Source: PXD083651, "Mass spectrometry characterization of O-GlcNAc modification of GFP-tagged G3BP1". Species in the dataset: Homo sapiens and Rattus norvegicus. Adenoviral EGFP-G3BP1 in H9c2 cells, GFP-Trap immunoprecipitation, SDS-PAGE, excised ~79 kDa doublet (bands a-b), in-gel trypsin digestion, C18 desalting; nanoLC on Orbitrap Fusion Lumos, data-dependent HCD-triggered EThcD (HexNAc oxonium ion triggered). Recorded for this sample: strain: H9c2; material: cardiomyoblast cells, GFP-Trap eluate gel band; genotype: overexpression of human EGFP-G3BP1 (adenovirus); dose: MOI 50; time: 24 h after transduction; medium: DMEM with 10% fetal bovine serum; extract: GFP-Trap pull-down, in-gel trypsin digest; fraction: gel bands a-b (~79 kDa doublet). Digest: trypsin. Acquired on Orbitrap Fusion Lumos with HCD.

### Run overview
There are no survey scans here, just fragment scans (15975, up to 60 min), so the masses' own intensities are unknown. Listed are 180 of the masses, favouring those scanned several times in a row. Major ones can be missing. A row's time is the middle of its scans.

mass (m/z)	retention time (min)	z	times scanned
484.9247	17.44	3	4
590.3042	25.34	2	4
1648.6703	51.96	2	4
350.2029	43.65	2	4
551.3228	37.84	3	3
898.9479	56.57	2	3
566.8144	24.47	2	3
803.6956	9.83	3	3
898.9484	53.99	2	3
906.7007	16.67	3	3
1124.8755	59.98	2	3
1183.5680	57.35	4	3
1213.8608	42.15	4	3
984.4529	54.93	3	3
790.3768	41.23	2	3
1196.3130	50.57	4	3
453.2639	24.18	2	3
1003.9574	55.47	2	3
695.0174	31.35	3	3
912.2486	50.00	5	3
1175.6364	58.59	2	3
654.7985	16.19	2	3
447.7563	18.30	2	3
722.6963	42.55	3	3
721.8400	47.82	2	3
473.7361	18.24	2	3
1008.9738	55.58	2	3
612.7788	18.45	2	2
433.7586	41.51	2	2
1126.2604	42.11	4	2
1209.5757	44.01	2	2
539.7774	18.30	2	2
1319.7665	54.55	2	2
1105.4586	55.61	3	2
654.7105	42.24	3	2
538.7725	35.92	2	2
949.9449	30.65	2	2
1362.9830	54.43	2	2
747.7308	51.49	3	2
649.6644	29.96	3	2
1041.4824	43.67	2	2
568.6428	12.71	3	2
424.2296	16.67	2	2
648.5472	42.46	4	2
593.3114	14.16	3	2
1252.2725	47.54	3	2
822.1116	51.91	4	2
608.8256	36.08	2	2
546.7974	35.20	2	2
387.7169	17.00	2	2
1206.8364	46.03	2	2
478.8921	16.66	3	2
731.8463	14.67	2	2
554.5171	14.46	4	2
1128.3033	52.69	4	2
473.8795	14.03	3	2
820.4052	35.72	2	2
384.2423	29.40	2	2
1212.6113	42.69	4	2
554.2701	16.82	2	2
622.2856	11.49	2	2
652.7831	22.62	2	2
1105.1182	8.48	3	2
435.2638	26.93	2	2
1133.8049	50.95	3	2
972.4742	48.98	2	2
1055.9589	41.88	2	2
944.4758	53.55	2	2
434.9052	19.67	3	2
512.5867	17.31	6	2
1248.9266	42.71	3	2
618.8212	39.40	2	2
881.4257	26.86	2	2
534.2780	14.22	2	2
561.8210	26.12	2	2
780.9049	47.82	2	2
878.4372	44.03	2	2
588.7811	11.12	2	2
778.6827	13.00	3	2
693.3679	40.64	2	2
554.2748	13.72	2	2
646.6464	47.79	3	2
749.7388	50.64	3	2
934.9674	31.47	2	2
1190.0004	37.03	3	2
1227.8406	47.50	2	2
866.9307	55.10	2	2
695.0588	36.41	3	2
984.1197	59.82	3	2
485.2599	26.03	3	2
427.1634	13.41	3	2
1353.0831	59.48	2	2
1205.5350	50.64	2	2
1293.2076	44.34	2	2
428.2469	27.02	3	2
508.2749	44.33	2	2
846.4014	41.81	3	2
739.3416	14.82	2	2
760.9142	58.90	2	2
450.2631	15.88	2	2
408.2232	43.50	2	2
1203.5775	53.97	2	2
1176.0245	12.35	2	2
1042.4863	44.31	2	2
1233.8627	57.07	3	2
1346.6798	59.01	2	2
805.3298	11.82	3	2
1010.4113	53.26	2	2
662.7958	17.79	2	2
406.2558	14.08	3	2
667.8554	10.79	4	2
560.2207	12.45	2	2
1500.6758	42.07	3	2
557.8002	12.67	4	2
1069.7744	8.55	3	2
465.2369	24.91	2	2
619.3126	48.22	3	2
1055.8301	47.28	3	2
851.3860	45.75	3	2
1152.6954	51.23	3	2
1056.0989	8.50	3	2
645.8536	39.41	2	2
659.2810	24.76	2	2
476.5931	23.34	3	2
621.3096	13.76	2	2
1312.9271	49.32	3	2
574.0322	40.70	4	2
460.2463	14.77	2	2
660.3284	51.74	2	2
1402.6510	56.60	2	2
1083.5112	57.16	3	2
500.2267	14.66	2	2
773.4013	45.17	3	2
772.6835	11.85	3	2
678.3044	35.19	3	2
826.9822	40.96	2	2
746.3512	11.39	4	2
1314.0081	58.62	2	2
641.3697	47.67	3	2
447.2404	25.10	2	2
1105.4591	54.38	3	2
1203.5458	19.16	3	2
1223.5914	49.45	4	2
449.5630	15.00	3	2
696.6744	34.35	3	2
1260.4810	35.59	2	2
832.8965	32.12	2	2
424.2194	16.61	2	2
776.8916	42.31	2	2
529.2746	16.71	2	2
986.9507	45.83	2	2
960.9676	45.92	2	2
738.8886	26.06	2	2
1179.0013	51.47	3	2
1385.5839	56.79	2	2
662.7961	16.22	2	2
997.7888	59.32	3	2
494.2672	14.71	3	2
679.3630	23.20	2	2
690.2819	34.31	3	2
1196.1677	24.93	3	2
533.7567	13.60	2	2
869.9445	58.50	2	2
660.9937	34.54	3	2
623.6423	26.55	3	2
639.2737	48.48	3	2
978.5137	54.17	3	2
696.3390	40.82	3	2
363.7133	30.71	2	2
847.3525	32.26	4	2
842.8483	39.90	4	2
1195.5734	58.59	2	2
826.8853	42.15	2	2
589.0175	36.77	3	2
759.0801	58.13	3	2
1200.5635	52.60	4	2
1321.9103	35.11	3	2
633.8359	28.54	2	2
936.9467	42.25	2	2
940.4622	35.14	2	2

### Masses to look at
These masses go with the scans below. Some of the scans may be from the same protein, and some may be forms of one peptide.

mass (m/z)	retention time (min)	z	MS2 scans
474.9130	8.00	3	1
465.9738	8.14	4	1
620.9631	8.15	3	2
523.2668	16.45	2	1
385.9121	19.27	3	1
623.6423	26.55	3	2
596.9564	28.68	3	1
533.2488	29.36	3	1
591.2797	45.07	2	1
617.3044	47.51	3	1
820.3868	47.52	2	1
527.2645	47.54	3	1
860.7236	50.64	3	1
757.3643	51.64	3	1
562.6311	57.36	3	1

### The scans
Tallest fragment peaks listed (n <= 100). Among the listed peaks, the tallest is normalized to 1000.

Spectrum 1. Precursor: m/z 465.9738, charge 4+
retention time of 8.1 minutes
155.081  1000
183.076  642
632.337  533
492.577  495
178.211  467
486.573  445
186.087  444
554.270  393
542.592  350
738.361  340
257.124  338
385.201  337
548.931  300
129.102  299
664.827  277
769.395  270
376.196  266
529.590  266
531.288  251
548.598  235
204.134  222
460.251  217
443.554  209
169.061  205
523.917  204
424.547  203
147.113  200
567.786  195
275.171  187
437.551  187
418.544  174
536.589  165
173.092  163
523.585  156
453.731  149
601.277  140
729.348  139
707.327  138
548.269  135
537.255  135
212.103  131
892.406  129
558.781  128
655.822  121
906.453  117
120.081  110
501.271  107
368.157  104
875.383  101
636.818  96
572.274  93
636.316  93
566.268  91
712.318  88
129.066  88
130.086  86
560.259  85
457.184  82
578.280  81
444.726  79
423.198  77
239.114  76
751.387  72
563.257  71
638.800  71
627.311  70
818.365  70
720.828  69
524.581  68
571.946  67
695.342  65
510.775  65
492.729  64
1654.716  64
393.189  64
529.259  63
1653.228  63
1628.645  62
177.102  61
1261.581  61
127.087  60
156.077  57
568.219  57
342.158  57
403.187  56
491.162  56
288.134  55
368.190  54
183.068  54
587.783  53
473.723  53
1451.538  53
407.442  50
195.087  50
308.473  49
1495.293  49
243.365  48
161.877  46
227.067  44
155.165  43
Sequence: EAGQFGHDIHHTAGQAGK
Estimated confidence: 99%
Also possible: none found
From: Suprabasin (SBSN, Q6UWP8, Homo sapiens)
Peak labels: b2-H2O (183.076); y7 (632.337); y14^3 (492.577); internal GQ (186.087); y16^3 (554.270); y14^2 (738.361); internal AGQ (257.124); y8^2 (385.201); y1-H2O (129.102); y13^2 (664.827); y8 (769.395); y8-H2O^2 (376.196); y6 (531.288); y2 (204.134); y5 (460.251); y13^3 (443.554); y12^3 (424.547); y1 (147.113); y11^2 (567.786); y3 (275.171); a2 (173.092); y9^2 (453.731); y14-H2O^2 (729.348); y11-H2O^2 (558.781); y13-H2O^2 (655.822); y9 (906.453); Imm-F (120.081); y10-H2O^2 (501.271); b4-H2O (368.157); y12^2+i (636.818); y12^2 (636.316); internal AG (129.066); y1-NH3 (130.086); internal FGHD (457.184); y9-H2O^2 (444.726); internal GHDI (423.198); internal HT (239.114); y8-H2O (751.387); y12-H2O^2 (627.311); b14-H2O^2 (720.828); internal FGH (342.158); internal GH (195.087)

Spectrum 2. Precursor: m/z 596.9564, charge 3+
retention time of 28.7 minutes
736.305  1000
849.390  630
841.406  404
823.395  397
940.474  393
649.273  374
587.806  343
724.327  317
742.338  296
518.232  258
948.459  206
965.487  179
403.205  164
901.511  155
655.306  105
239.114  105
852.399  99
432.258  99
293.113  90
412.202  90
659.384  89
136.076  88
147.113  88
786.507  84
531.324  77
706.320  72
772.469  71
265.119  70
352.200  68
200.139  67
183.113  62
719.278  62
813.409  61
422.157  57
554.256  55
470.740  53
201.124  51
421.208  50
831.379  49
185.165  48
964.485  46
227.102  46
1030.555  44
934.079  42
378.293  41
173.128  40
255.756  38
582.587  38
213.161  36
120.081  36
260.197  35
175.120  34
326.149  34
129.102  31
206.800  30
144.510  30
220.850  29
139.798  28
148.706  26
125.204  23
Sequence: THISDTSVVLSMDNNR
Estimated confidence: 99%
Also possible: none found
From: Keratin, type II cytoskeletal 6A (KRT6A, P02538, Homo sapiens) (or a close relative), a common contaminant
Peak labels: y6 (736.305); y7 (849.390); b8 (841.406); b8-H2O (823.395); b9 (940.474); y5 (649.273); b7-H2O (724.327); b7 (742.338); y4 (518.232); y8 (948.459); y3 (403.205); b6 (655.306); b2 (239.114); b8-H2O^2 (412.202); b3 (352.200); internal IS-H2O (183.113); y6-NH3 (719.278); a8 (813.409); b5 (554.256); b9^2 (470.740); internal IS (201.124); b8^2 (421.208); y7-H2O (831.379); internal VL-CO (185.165); internal IS-CO (173.128); internal VL (213.161); y1 (175.120)

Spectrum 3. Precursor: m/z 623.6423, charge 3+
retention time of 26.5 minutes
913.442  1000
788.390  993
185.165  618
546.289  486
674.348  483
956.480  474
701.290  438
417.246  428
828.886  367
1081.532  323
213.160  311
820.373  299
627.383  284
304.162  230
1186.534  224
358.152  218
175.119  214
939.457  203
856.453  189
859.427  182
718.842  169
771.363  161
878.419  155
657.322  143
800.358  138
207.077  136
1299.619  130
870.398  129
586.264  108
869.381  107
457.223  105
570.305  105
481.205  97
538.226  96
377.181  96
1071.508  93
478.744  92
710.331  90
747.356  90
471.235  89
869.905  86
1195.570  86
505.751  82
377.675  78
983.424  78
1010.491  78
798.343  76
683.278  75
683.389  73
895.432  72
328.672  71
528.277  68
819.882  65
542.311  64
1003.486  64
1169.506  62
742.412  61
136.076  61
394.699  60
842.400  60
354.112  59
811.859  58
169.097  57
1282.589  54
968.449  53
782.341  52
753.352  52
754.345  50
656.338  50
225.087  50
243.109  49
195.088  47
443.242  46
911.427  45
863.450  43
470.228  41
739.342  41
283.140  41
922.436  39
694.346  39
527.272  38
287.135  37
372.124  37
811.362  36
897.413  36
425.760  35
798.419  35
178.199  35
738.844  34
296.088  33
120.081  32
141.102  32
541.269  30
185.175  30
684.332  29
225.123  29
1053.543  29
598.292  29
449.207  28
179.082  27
Sequence: IVYGHLDDPANQEIER
Estimated confidence: 99%
Also possible: none found
From: Aconitate hydratase, mitochondrial (Aco2, Q9ER34, Rattus norvegicus)
Peak labels: b8 (913.442); y6 (788.390); a2 (185.165); y4 (546.289); y5 (674.348); y8 (956.480); y3 (417.246); y14^2 (828.886); b10 (1081.532); b2 (213.160); y14-NH3^2 (820.373); y2 (304.162); y10 (1186.534); internal YGH (358.152); y1 (175.119); y8-NH3 (939.457); y7 (859.427); y12^2 (718.842); y6-NH3 (771.363); y15^2 (878.419); y5-NH3 (657.322); y11 (1299.619); b8^2 (457.223); b5 (570.305); internal HLDD (481.205); y9 (1071.508); y8^2 (478.744); y12-NH3^2 (710.331); y13^2 (747.356); internal YGHL (471.235); y15-NH3^2 (869.905); b11 (1195.570); b9^2 (505.751); b9 (1010.491); b6 (683.389); b8-H2O (895.432); y5-H2O^2 (328.672); y4-H2O (528.277); y14-H2O^2 (819.882); a5 (542.311); y10-NH3 (1169.506); Imm-Y (136.076); y6^2 (394.699); y7-NH3 (842.400); internal PA (169.097); y11-NH3 (1282.589); y5-H2O (656.338); internal NQ (243.109); internal GH (195.088); y8-NH3^2 (470.228); y13-NH3^2+i (739.342); internal PAN (283.140); y2-NH3 (287.135); b7 (798.419); y13-NH3^2 (738.844); internal PA-CO (141.102); b10^2 (541.269); a10 (1053.543); b11^2 (598.292)

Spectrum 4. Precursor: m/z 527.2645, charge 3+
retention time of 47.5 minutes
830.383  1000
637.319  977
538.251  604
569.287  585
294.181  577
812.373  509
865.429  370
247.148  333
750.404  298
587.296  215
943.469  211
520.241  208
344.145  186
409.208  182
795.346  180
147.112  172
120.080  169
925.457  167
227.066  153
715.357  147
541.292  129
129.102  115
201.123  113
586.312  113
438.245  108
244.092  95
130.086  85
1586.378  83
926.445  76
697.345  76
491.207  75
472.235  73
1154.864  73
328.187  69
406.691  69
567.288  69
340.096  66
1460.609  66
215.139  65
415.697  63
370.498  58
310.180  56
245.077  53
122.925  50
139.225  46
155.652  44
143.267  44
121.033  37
Sequence: ELRGMQDLVEDFK
Estimated confidence: 99%
Also possible: none found
From: Keratin, type II cytoskeletal 6A (KRT6A, P02538, Homo sapiens) (or a close relative), a common contaminant
Peak labels: b7 (830.383); y5 (637.319); y4 (538.251); b5-H2O (569.287); y2 (294.181); b7-H2O (812.373); y7 (865.429); y6 (750.404); b5 (587.296); b8 (943.469); y4-H2O (520.241); internal VED (344.145); y3 (409.208); y1 (147.112); Imm-F (120.080); b8-H2O (925.457); internal ED-H2O (227.066); b6 (715.357); y1-H2O (129.102); b4-H2O (438.245); internal QD (244.092); y1-NH3 (130.086); b8-NH3 (926.445); b6-H2O (697.345); b8^2 (472.235); internal DLV (328.187); b7-H2O^2 (406.691); a2 (215.139); b7^2 (415.697); internal ED (245.077)

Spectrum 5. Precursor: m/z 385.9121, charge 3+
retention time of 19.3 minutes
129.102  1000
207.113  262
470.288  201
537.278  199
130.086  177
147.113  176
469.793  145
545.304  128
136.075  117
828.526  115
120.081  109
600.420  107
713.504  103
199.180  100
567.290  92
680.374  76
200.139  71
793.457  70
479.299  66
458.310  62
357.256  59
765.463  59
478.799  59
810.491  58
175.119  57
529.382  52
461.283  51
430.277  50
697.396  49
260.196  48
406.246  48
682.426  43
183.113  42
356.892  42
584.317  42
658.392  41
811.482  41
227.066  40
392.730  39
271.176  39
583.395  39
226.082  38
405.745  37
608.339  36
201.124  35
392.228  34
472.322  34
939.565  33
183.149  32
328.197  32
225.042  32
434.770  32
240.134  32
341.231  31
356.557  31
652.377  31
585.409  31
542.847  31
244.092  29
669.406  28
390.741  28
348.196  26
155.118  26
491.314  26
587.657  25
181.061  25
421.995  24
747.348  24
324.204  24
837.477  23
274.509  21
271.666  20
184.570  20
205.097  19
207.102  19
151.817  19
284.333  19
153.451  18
Sequence: AKQDLARLLK
Estimated confidence: 99%
Also possible: none found
From: Keratin, type II cytoskeletal 6A (KRT6A, P02538, Homo sapiens) (or a close relative), a common contaminant
Peak labels: y1-H2O (129.102); y8-NH3^2 (470.288); y1-NH3 (130.086); y1 (147.113); y8-H2O^2 (469.793); y7 (828.526); y5 (600.420); y6 (713.504); b2 (200.139); y8^2+i (479.299); y6^2 (357.256); y8^2 (478.799); y4 (529.382); y2 (260.196); b2-NH3 (183.113); y5-NH3 (583.395); b7^2 (392.228); y8-NH3 (939.565); b3 (328.197); internal LAR (341.231); y9^2 (542.847)

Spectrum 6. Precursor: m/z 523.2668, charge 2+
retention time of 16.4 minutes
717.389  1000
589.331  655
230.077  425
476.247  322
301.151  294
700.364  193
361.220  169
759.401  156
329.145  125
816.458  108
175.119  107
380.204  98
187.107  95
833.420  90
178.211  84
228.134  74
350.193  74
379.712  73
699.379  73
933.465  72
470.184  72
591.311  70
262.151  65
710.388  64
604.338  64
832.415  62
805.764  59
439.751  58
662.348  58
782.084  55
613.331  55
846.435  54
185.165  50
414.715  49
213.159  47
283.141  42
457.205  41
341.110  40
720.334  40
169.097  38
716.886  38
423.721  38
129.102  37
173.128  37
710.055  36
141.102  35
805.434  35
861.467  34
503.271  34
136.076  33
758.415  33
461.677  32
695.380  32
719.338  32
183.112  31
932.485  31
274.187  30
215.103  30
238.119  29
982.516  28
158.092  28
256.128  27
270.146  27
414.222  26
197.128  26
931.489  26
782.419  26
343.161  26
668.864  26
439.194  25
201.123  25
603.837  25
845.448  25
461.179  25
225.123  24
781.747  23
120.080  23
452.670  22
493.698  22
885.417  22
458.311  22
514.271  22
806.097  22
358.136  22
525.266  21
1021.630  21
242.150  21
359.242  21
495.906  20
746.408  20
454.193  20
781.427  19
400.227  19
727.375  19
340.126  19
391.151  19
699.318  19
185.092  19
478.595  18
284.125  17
Sequence: GGDVQLDSVR
Estimated confidence: 99%
Also possible: none found
From: Galectin-7 (LGALS7, P47929, Homo sapiens)
Peak labels: y6 (717.389); y5 (589.331); b3 (230.077); y4 (476.247); a4 (301.151); y6-NH3 (700.364); y3 (361.220); b4 (329.145); y7 (816.458); y1 (175.119); internal SV (187.107); internal VQ (228.134); y6-H2O^2 (350.193); y6-H2O (699.379); b5 (457.205); internal SV-H2O (169.097); y2 (274.187); internal DV (215.103); y1-NH3 (158.092); y8 (931.489); internal DVQ (343.161); b5-H2O (439.194); internal QL (242.150)

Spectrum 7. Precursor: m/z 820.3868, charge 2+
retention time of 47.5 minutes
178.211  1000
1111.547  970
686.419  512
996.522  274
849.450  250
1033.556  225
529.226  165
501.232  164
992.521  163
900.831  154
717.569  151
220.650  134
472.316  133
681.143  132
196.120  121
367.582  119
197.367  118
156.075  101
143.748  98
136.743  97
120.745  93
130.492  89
Sequence: GEDNIDFM(diox)PTILSR
Estimated confidence: 40%
Also possible: none found
From: DNA replication licensing factor MCM5 (Mcm5, A0ABK0M285, Rattus norvegicus), if the peptide is right
Peak labels: y9 (1111.547); y6 (686.419); y8 (996.522); y7 (849.450); b5 (529.226); a5 (501.232)

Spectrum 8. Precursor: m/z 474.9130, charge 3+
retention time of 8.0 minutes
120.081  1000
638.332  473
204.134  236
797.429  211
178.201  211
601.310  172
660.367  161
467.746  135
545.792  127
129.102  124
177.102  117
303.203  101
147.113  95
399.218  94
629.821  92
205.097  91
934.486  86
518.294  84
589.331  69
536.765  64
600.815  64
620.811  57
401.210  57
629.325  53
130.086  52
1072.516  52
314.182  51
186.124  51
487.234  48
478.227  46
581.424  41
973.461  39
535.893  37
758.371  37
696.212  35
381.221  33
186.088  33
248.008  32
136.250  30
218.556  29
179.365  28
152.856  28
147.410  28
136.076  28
Sequence: FGQGVHHAASQVGK
Estimated confidence: 99%
Also possible: none found
From: Suprabasin (SBSN, Q6UWP8, Homo sapiens)
Peak labels: Imm-F (120.081); y13^2 (638.332); y2 (204.134); y8 (797.429); y12-NH3^2 (601.310); y7 (660.367); y9^2 (467.746); y11^2 (545.792); y1-H2O (129.102); a2 (177.102); y3 (303.203); y1 (147.113); y8^2 (399.218); y13-NH3^2 (629.821); b2 (205.097); y9 (934.486); y5 (518.294); y6 (589.331); y12-H2O^2 (600.815); y13-H2O^2 (629.325); y1-NH3 (130.086); y2-H2O (186.124); internal GQ (186.088)

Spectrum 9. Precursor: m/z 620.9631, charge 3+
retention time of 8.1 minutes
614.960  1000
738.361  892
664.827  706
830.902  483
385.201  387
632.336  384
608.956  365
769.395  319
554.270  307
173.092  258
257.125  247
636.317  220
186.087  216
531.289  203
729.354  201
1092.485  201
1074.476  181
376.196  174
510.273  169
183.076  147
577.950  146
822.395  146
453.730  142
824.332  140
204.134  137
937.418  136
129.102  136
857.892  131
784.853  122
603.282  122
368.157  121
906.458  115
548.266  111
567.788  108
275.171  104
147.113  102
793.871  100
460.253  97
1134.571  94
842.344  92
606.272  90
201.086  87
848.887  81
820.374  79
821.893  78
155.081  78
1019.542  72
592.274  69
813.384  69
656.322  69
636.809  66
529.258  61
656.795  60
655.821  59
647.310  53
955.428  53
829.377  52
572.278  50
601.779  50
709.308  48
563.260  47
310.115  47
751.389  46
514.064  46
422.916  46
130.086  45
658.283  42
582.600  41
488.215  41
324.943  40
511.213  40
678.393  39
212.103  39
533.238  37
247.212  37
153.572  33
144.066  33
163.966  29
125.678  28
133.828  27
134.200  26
The same neutral mass as scan 1, at another charge and at about the same time. Shared peaks include scan 1's y8^2, y9, y9^2, y11^2, y12^2, y13^2, y14^2 and y16^3.
Sequence: EAGQFGHDIHHTAGQAGK
Estimated confidence: 99%
Also possible: none found
From: Suprabasin (SBSN, Q6UWP8, Homo sapiens)
Peak labels: precursor-H2O^3 (614.960); y14^2 (738.361); y13^2 (664.827); y16^2 (830.902); y8^2 (385.201); y7 (632.336); y8 (769.395); y16^3 (554.270); a2 (173.092); internal AGQ (257.125); y12^2 (636.317); internal GQ (186.087); y6 (531.289); y14-H2O^2 (729.354); b10 (1092.485); b10-H2O (1074.476); y8-H2O^2 (376.196); y10^2 (510.273); b2-H2O (183.076); y17^3 (577.950); y16-NH3^2 (822.395); y9^2 (453.730); b8-H2O (824.332); y2 (204.134); b9-H2O (937.418); y1-H2O (129.102); b17^2 (857.892); b15-H2O^2 (784.853); b4-H2O (368.157); y9 (906.458); y11^2 (567.788); y3 (275.171); y1 (147.113); y5 (460.253); y11 (1134.571); b8 (842.344); b11-H2O^2 (606.272); b2 (201.086); b17-H2O^2 (848.887); b16-H2O^2 (820.374); y16-H2O^2 (821.893); y10 (1019.542); y13-H2O^2+i (656.322); b12-H2O^2 (656.795); y13-H2O^2 (655.821); b9 (955.428); b16^2 (829.377); b7-H2O (709.308); internal GHD (310.115); y8-H2O (751.389); y1-NH3 (130.086); b5 (533.238)

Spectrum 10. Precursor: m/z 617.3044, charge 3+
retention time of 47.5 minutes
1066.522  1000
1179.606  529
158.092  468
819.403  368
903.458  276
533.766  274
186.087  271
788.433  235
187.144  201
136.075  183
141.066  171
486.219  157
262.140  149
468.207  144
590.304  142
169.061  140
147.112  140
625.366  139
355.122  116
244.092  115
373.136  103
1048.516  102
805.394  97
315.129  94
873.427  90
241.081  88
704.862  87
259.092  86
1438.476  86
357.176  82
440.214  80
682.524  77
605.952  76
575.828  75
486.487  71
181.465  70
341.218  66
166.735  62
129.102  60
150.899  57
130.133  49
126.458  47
Sequence: NAEENLIYDYHLIDK
Estimated confidence: 99%
Also possible: none found
From: Transcobalamin-1 (TCN1, P20061, Homo sapiens)
Peak labels: y8 (1066.522); y9 (1179.606); a2 (158.092); y7 (903.458); y8^2 (533.766); b2 (186.087); y6 (788.433); Imm-Y (136.075); internal EENL (486.219); y2 (262.140); y9^2 (590.304); b2-NH3 (169.061); y1 (147.112); y5 (625.366); internal EEN-H2O (355.122); internal EN (244.092); internal EEN (373.136); y8-H2O (1048.516); b3 (315.129); internal EE-H2O (241.081); internal EE (259.092); internal ENL (357.176); internal NLI (341.218); y1-H2O (129.102)

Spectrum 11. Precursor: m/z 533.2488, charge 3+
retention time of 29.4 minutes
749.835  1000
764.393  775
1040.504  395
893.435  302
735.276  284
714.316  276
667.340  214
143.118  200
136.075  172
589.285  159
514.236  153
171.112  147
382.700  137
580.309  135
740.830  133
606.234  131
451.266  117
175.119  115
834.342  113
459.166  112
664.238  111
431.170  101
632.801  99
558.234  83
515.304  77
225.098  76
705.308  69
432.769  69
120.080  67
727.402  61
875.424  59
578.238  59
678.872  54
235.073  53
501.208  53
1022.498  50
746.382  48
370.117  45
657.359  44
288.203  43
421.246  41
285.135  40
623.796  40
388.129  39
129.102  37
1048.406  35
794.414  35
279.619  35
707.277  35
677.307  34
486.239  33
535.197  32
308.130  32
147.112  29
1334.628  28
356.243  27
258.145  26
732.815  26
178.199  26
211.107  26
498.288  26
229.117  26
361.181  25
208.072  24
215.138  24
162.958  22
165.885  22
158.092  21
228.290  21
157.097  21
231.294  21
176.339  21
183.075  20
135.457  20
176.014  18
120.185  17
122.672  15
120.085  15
Sequence: VAM(diox)SHFEPSEYIR
Estimated confidence: 90%
Also possible: none found
From: Aconitate hydratase, mitochondrial (Aco2, Q9ER34, Rattus norvegicus)
Peak labels: y12^2 (749.835); y6 (764.393); y8 (1040.504); y7 (893.435); y11^2 (714.316); y5 (667.340); a2 (143.118); Imm-Y (136.075); y9^2 (589.285); b2 (171.112); y6^2 (382.700); y4 (580.309); y12-H2O^2 (740.830); y3 (451.266); y1 (175.119); b7 (834.342); internal AM(diox)SH (459.166); y10^2 (632.801); b5 (558.234); internal SH (225.098); b6 (705.308); Imm-F (120.080); y7-H2O (875.424); internal AM(diox) (235.073); internal SHFE (501.208); y8-H2O (1022.498); y6-H2O (746.382); internal M(diox)SH-H2O (370.117); y2 (288.203); internal HF (285.135); y10-H2O^2 (623.796); internal M(diox)SH (388.129); b5^2 (279.619); a6 (677.307); internal M(diox)SHF (535.197); y1-NH3 (158.092)

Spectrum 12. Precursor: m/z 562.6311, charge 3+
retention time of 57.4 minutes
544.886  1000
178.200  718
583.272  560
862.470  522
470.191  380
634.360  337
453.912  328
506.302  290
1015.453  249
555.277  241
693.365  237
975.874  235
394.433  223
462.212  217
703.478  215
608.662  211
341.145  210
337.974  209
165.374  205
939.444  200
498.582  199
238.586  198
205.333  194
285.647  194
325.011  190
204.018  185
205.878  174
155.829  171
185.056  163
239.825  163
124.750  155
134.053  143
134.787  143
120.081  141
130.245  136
Sequence: PAGDELLQDIQVM(ox)LK
Estimated confidence: 99%
Also possible: none found
From: DNA replication licensing factor MCM5 (Mcm5, A0ABK0M285, Rattus norvegicus)
Peak labels: b6 (583.272); y7 (862.470); b5 (470.191); y5 (634.360); y4 (506.302); a6 (555.277); b4 (341.145); b9 (939.444)

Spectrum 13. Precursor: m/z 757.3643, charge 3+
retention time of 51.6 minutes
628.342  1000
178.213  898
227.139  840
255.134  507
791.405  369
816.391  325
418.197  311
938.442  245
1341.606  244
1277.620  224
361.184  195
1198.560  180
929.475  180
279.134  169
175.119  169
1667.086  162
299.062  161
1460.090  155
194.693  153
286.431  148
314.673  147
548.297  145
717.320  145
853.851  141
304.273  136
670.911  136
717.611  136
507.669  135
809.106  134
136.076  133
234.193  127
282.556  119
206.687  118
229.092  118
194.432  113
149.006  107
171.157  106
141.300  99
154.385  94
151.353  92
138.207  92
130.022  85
Sequence: (+26)-DLYANNVLSGGTTM(ox)YPGIADR
Estimated confidence: 85%
Also possible: none found
From: Actin, aortic smooth muscle (ACTA2, P62736, Homo sapiens) (or a close relative)
Peak labels: y6 (628.342); a2 (227.139); b2 (255.134); y7 (791.405); b7 (816.391); b3 (418.197); y8 (938.442); y13 (1341.606); y13-CH4SO (1277.620); y3 (361.184); b8 (929.475); y1 (175.119); y6^2 (314.673); b6 (717.320); Imm-Y (136.076); internal NN (229.092)

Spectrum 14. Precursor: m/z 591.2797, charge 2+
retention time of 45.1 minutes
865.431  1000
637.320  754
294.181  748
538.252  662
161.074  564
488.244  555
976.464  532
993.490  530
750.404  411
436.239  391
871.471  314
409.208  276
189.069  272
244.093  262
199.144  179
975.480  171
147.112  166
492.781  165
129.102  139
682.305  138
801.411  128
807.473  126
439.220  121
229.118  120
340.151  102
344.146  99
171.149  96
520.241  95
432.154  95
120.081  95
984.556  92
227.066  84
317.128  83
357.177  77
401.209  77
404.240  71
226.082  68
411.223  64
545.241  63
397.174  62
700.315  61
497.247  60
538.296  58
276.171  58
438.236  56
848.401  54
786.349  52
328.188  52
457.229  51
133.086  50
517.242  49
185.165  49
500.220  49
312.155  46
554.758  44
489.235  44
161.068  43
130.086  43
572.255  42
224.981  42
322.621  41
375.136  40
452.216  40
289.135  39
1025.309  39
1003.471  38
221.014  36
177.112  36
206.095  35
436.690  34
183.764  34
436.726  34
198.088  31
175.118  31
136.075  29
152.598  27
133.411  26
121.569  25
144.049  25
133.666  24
Relative to scan 4, the neutral mass is about 398.23 Da lighter. Recurring here: scan 4's y1, y2, y3, y4, y5, y6 and y7. Moved by the same mass: that scan's b5 to 189.069 (b2 here), b6 to 317.128 (b3 here), b7 to 432.154 (b4 here), b8 to 545.241 (b5 here).
Sequence: GMQDLVEDFK
Estimated confidence: 99%
Also possible: none found
From: Keratin, type II cytoskeletal 6A (KRT6A, P02538, Homo sapiens) (or a close relative), a common contaminant
Peak labels: y7 (865.431); y5 (637.320); y2 (294.181); y4 (538.252); a2 (161.074); y8-H2O^2 (488.244); y8-NH3 (976.464); y8 (993.490); y6 (750.404); y3 (409.208); b2 (189.069); internal QD (244.093); y8-H2O (975.480); y1 (147.112); y1-H2O (129.102); internal DL (229.118); internal VED (344.146); y4-H2O (520.241); b4 (432.154); Imm-F (120.081); b3 (317.128); internal QDL (357.177); b5 (545.241); y8^2 (497.247); y2-H2O (276.171); y7-NH3 (848.401); internal DLV (328.188); internal DLVE (457.229); a5 (517.242); y1-NH3 (130.086); internal MQD (375.136); a3 (289.135)

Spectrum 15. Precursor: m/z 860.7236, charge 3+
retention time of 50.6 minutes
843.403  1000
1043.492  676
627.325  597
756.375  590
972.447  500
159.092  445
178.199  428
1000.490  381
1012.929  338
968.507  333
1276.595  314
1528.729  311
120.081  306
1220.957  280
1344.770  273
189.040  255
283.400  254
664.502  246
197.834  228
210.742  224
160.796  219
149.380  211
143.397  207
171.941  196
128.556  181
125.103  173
Sequence: FAHGITPFEFENM(ox)AESTGM(ox)YLR
Estimated confidence: 90%
Also possible: none found
From: Zinc finger CCHC domain-containing protein 8 (Zcchc8, D3ZUL8, Rattus norvegicus)
Peak labels: y7 (843.403); y9 (1043.492); b6 (627.325); y6 (756.375); y8 (972.447); b9 (1000.490); b11 (1276.595); Imm-F (120.081)

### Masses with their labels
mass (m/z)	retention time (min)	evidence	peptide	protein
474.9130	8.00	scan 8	FGQGVHHAASQVGK	SBSN
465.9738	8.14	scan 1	EAGQFGHDIHHTAGQAGK	SBSN
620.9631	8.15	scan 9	EAGQFGHDIHHTAGQAGK	SBSN
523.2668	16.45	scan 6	GGDVQLDSVR	LGALS7
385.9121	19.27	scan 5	AKQDLARLLK	KRT6A of Homo sapiens (or a close relative), a contaminant
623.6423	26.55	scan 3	IVYGHLDDPANQEIER	Aco2
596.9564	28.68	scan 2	THISDTSVVLSMDNNR	KRT6A of Homo sapiens (or a close relative), a contaminant
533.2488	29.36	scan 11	VAM(diox)SHFEPSEYIR	Aco2
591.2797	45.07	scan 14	GMQDLVEDFK	KRT6A of Homo sapiens (or a close relative), a contaminant
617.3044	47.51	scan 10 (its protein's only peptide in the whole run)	NAEENLIYDYHLIDK	TCN1 (rests on one peptide)
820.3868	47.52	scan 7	GEDNIDFM(diox)PTILSR (only a guess)	Mcm5, if the peptide is right
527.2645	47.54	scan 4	ELRGMQDLVEDFK	KRT6A of Homo sapiens (or a close relative), a contaminant
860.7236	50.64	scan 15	FAHGITPFEFENM(ox)AESTGM(ox)YLR	Zcchc8
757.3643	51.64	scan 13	(+26)-DLYANNVLSGGTTM(ox)YPGIADR	ACTA2 (or a close relative)
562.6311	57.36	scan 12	PAGDELLQDIQVM(ox)LK	Mcm5

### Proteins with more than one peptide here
- Scans 1, 8 and 9: 2 peptides of Suprabasin (SBSN, Q6UWP8, Homo sapiens). These scans cover residues 386-399 and 418-435 of its 590 residues.
- Scans 2, 4, 5 and 14: 4 peptides of Keratin, type II cytoskeletal 6A (KRT6A, P02538, Homo sapiens), a common contaminant. These scans cover residues 238-250, 311-326 and 437-446 of its 564 residues. 2 of the peptides could also come from a close relative.
- Scans 3 and 11: 2 peptides of Aconitate hydratase, mitochondrial (Aco2, Q9ER34, Rattus norvegicus). These scans cover residues 32-44 and 69-84 of its 780 residues.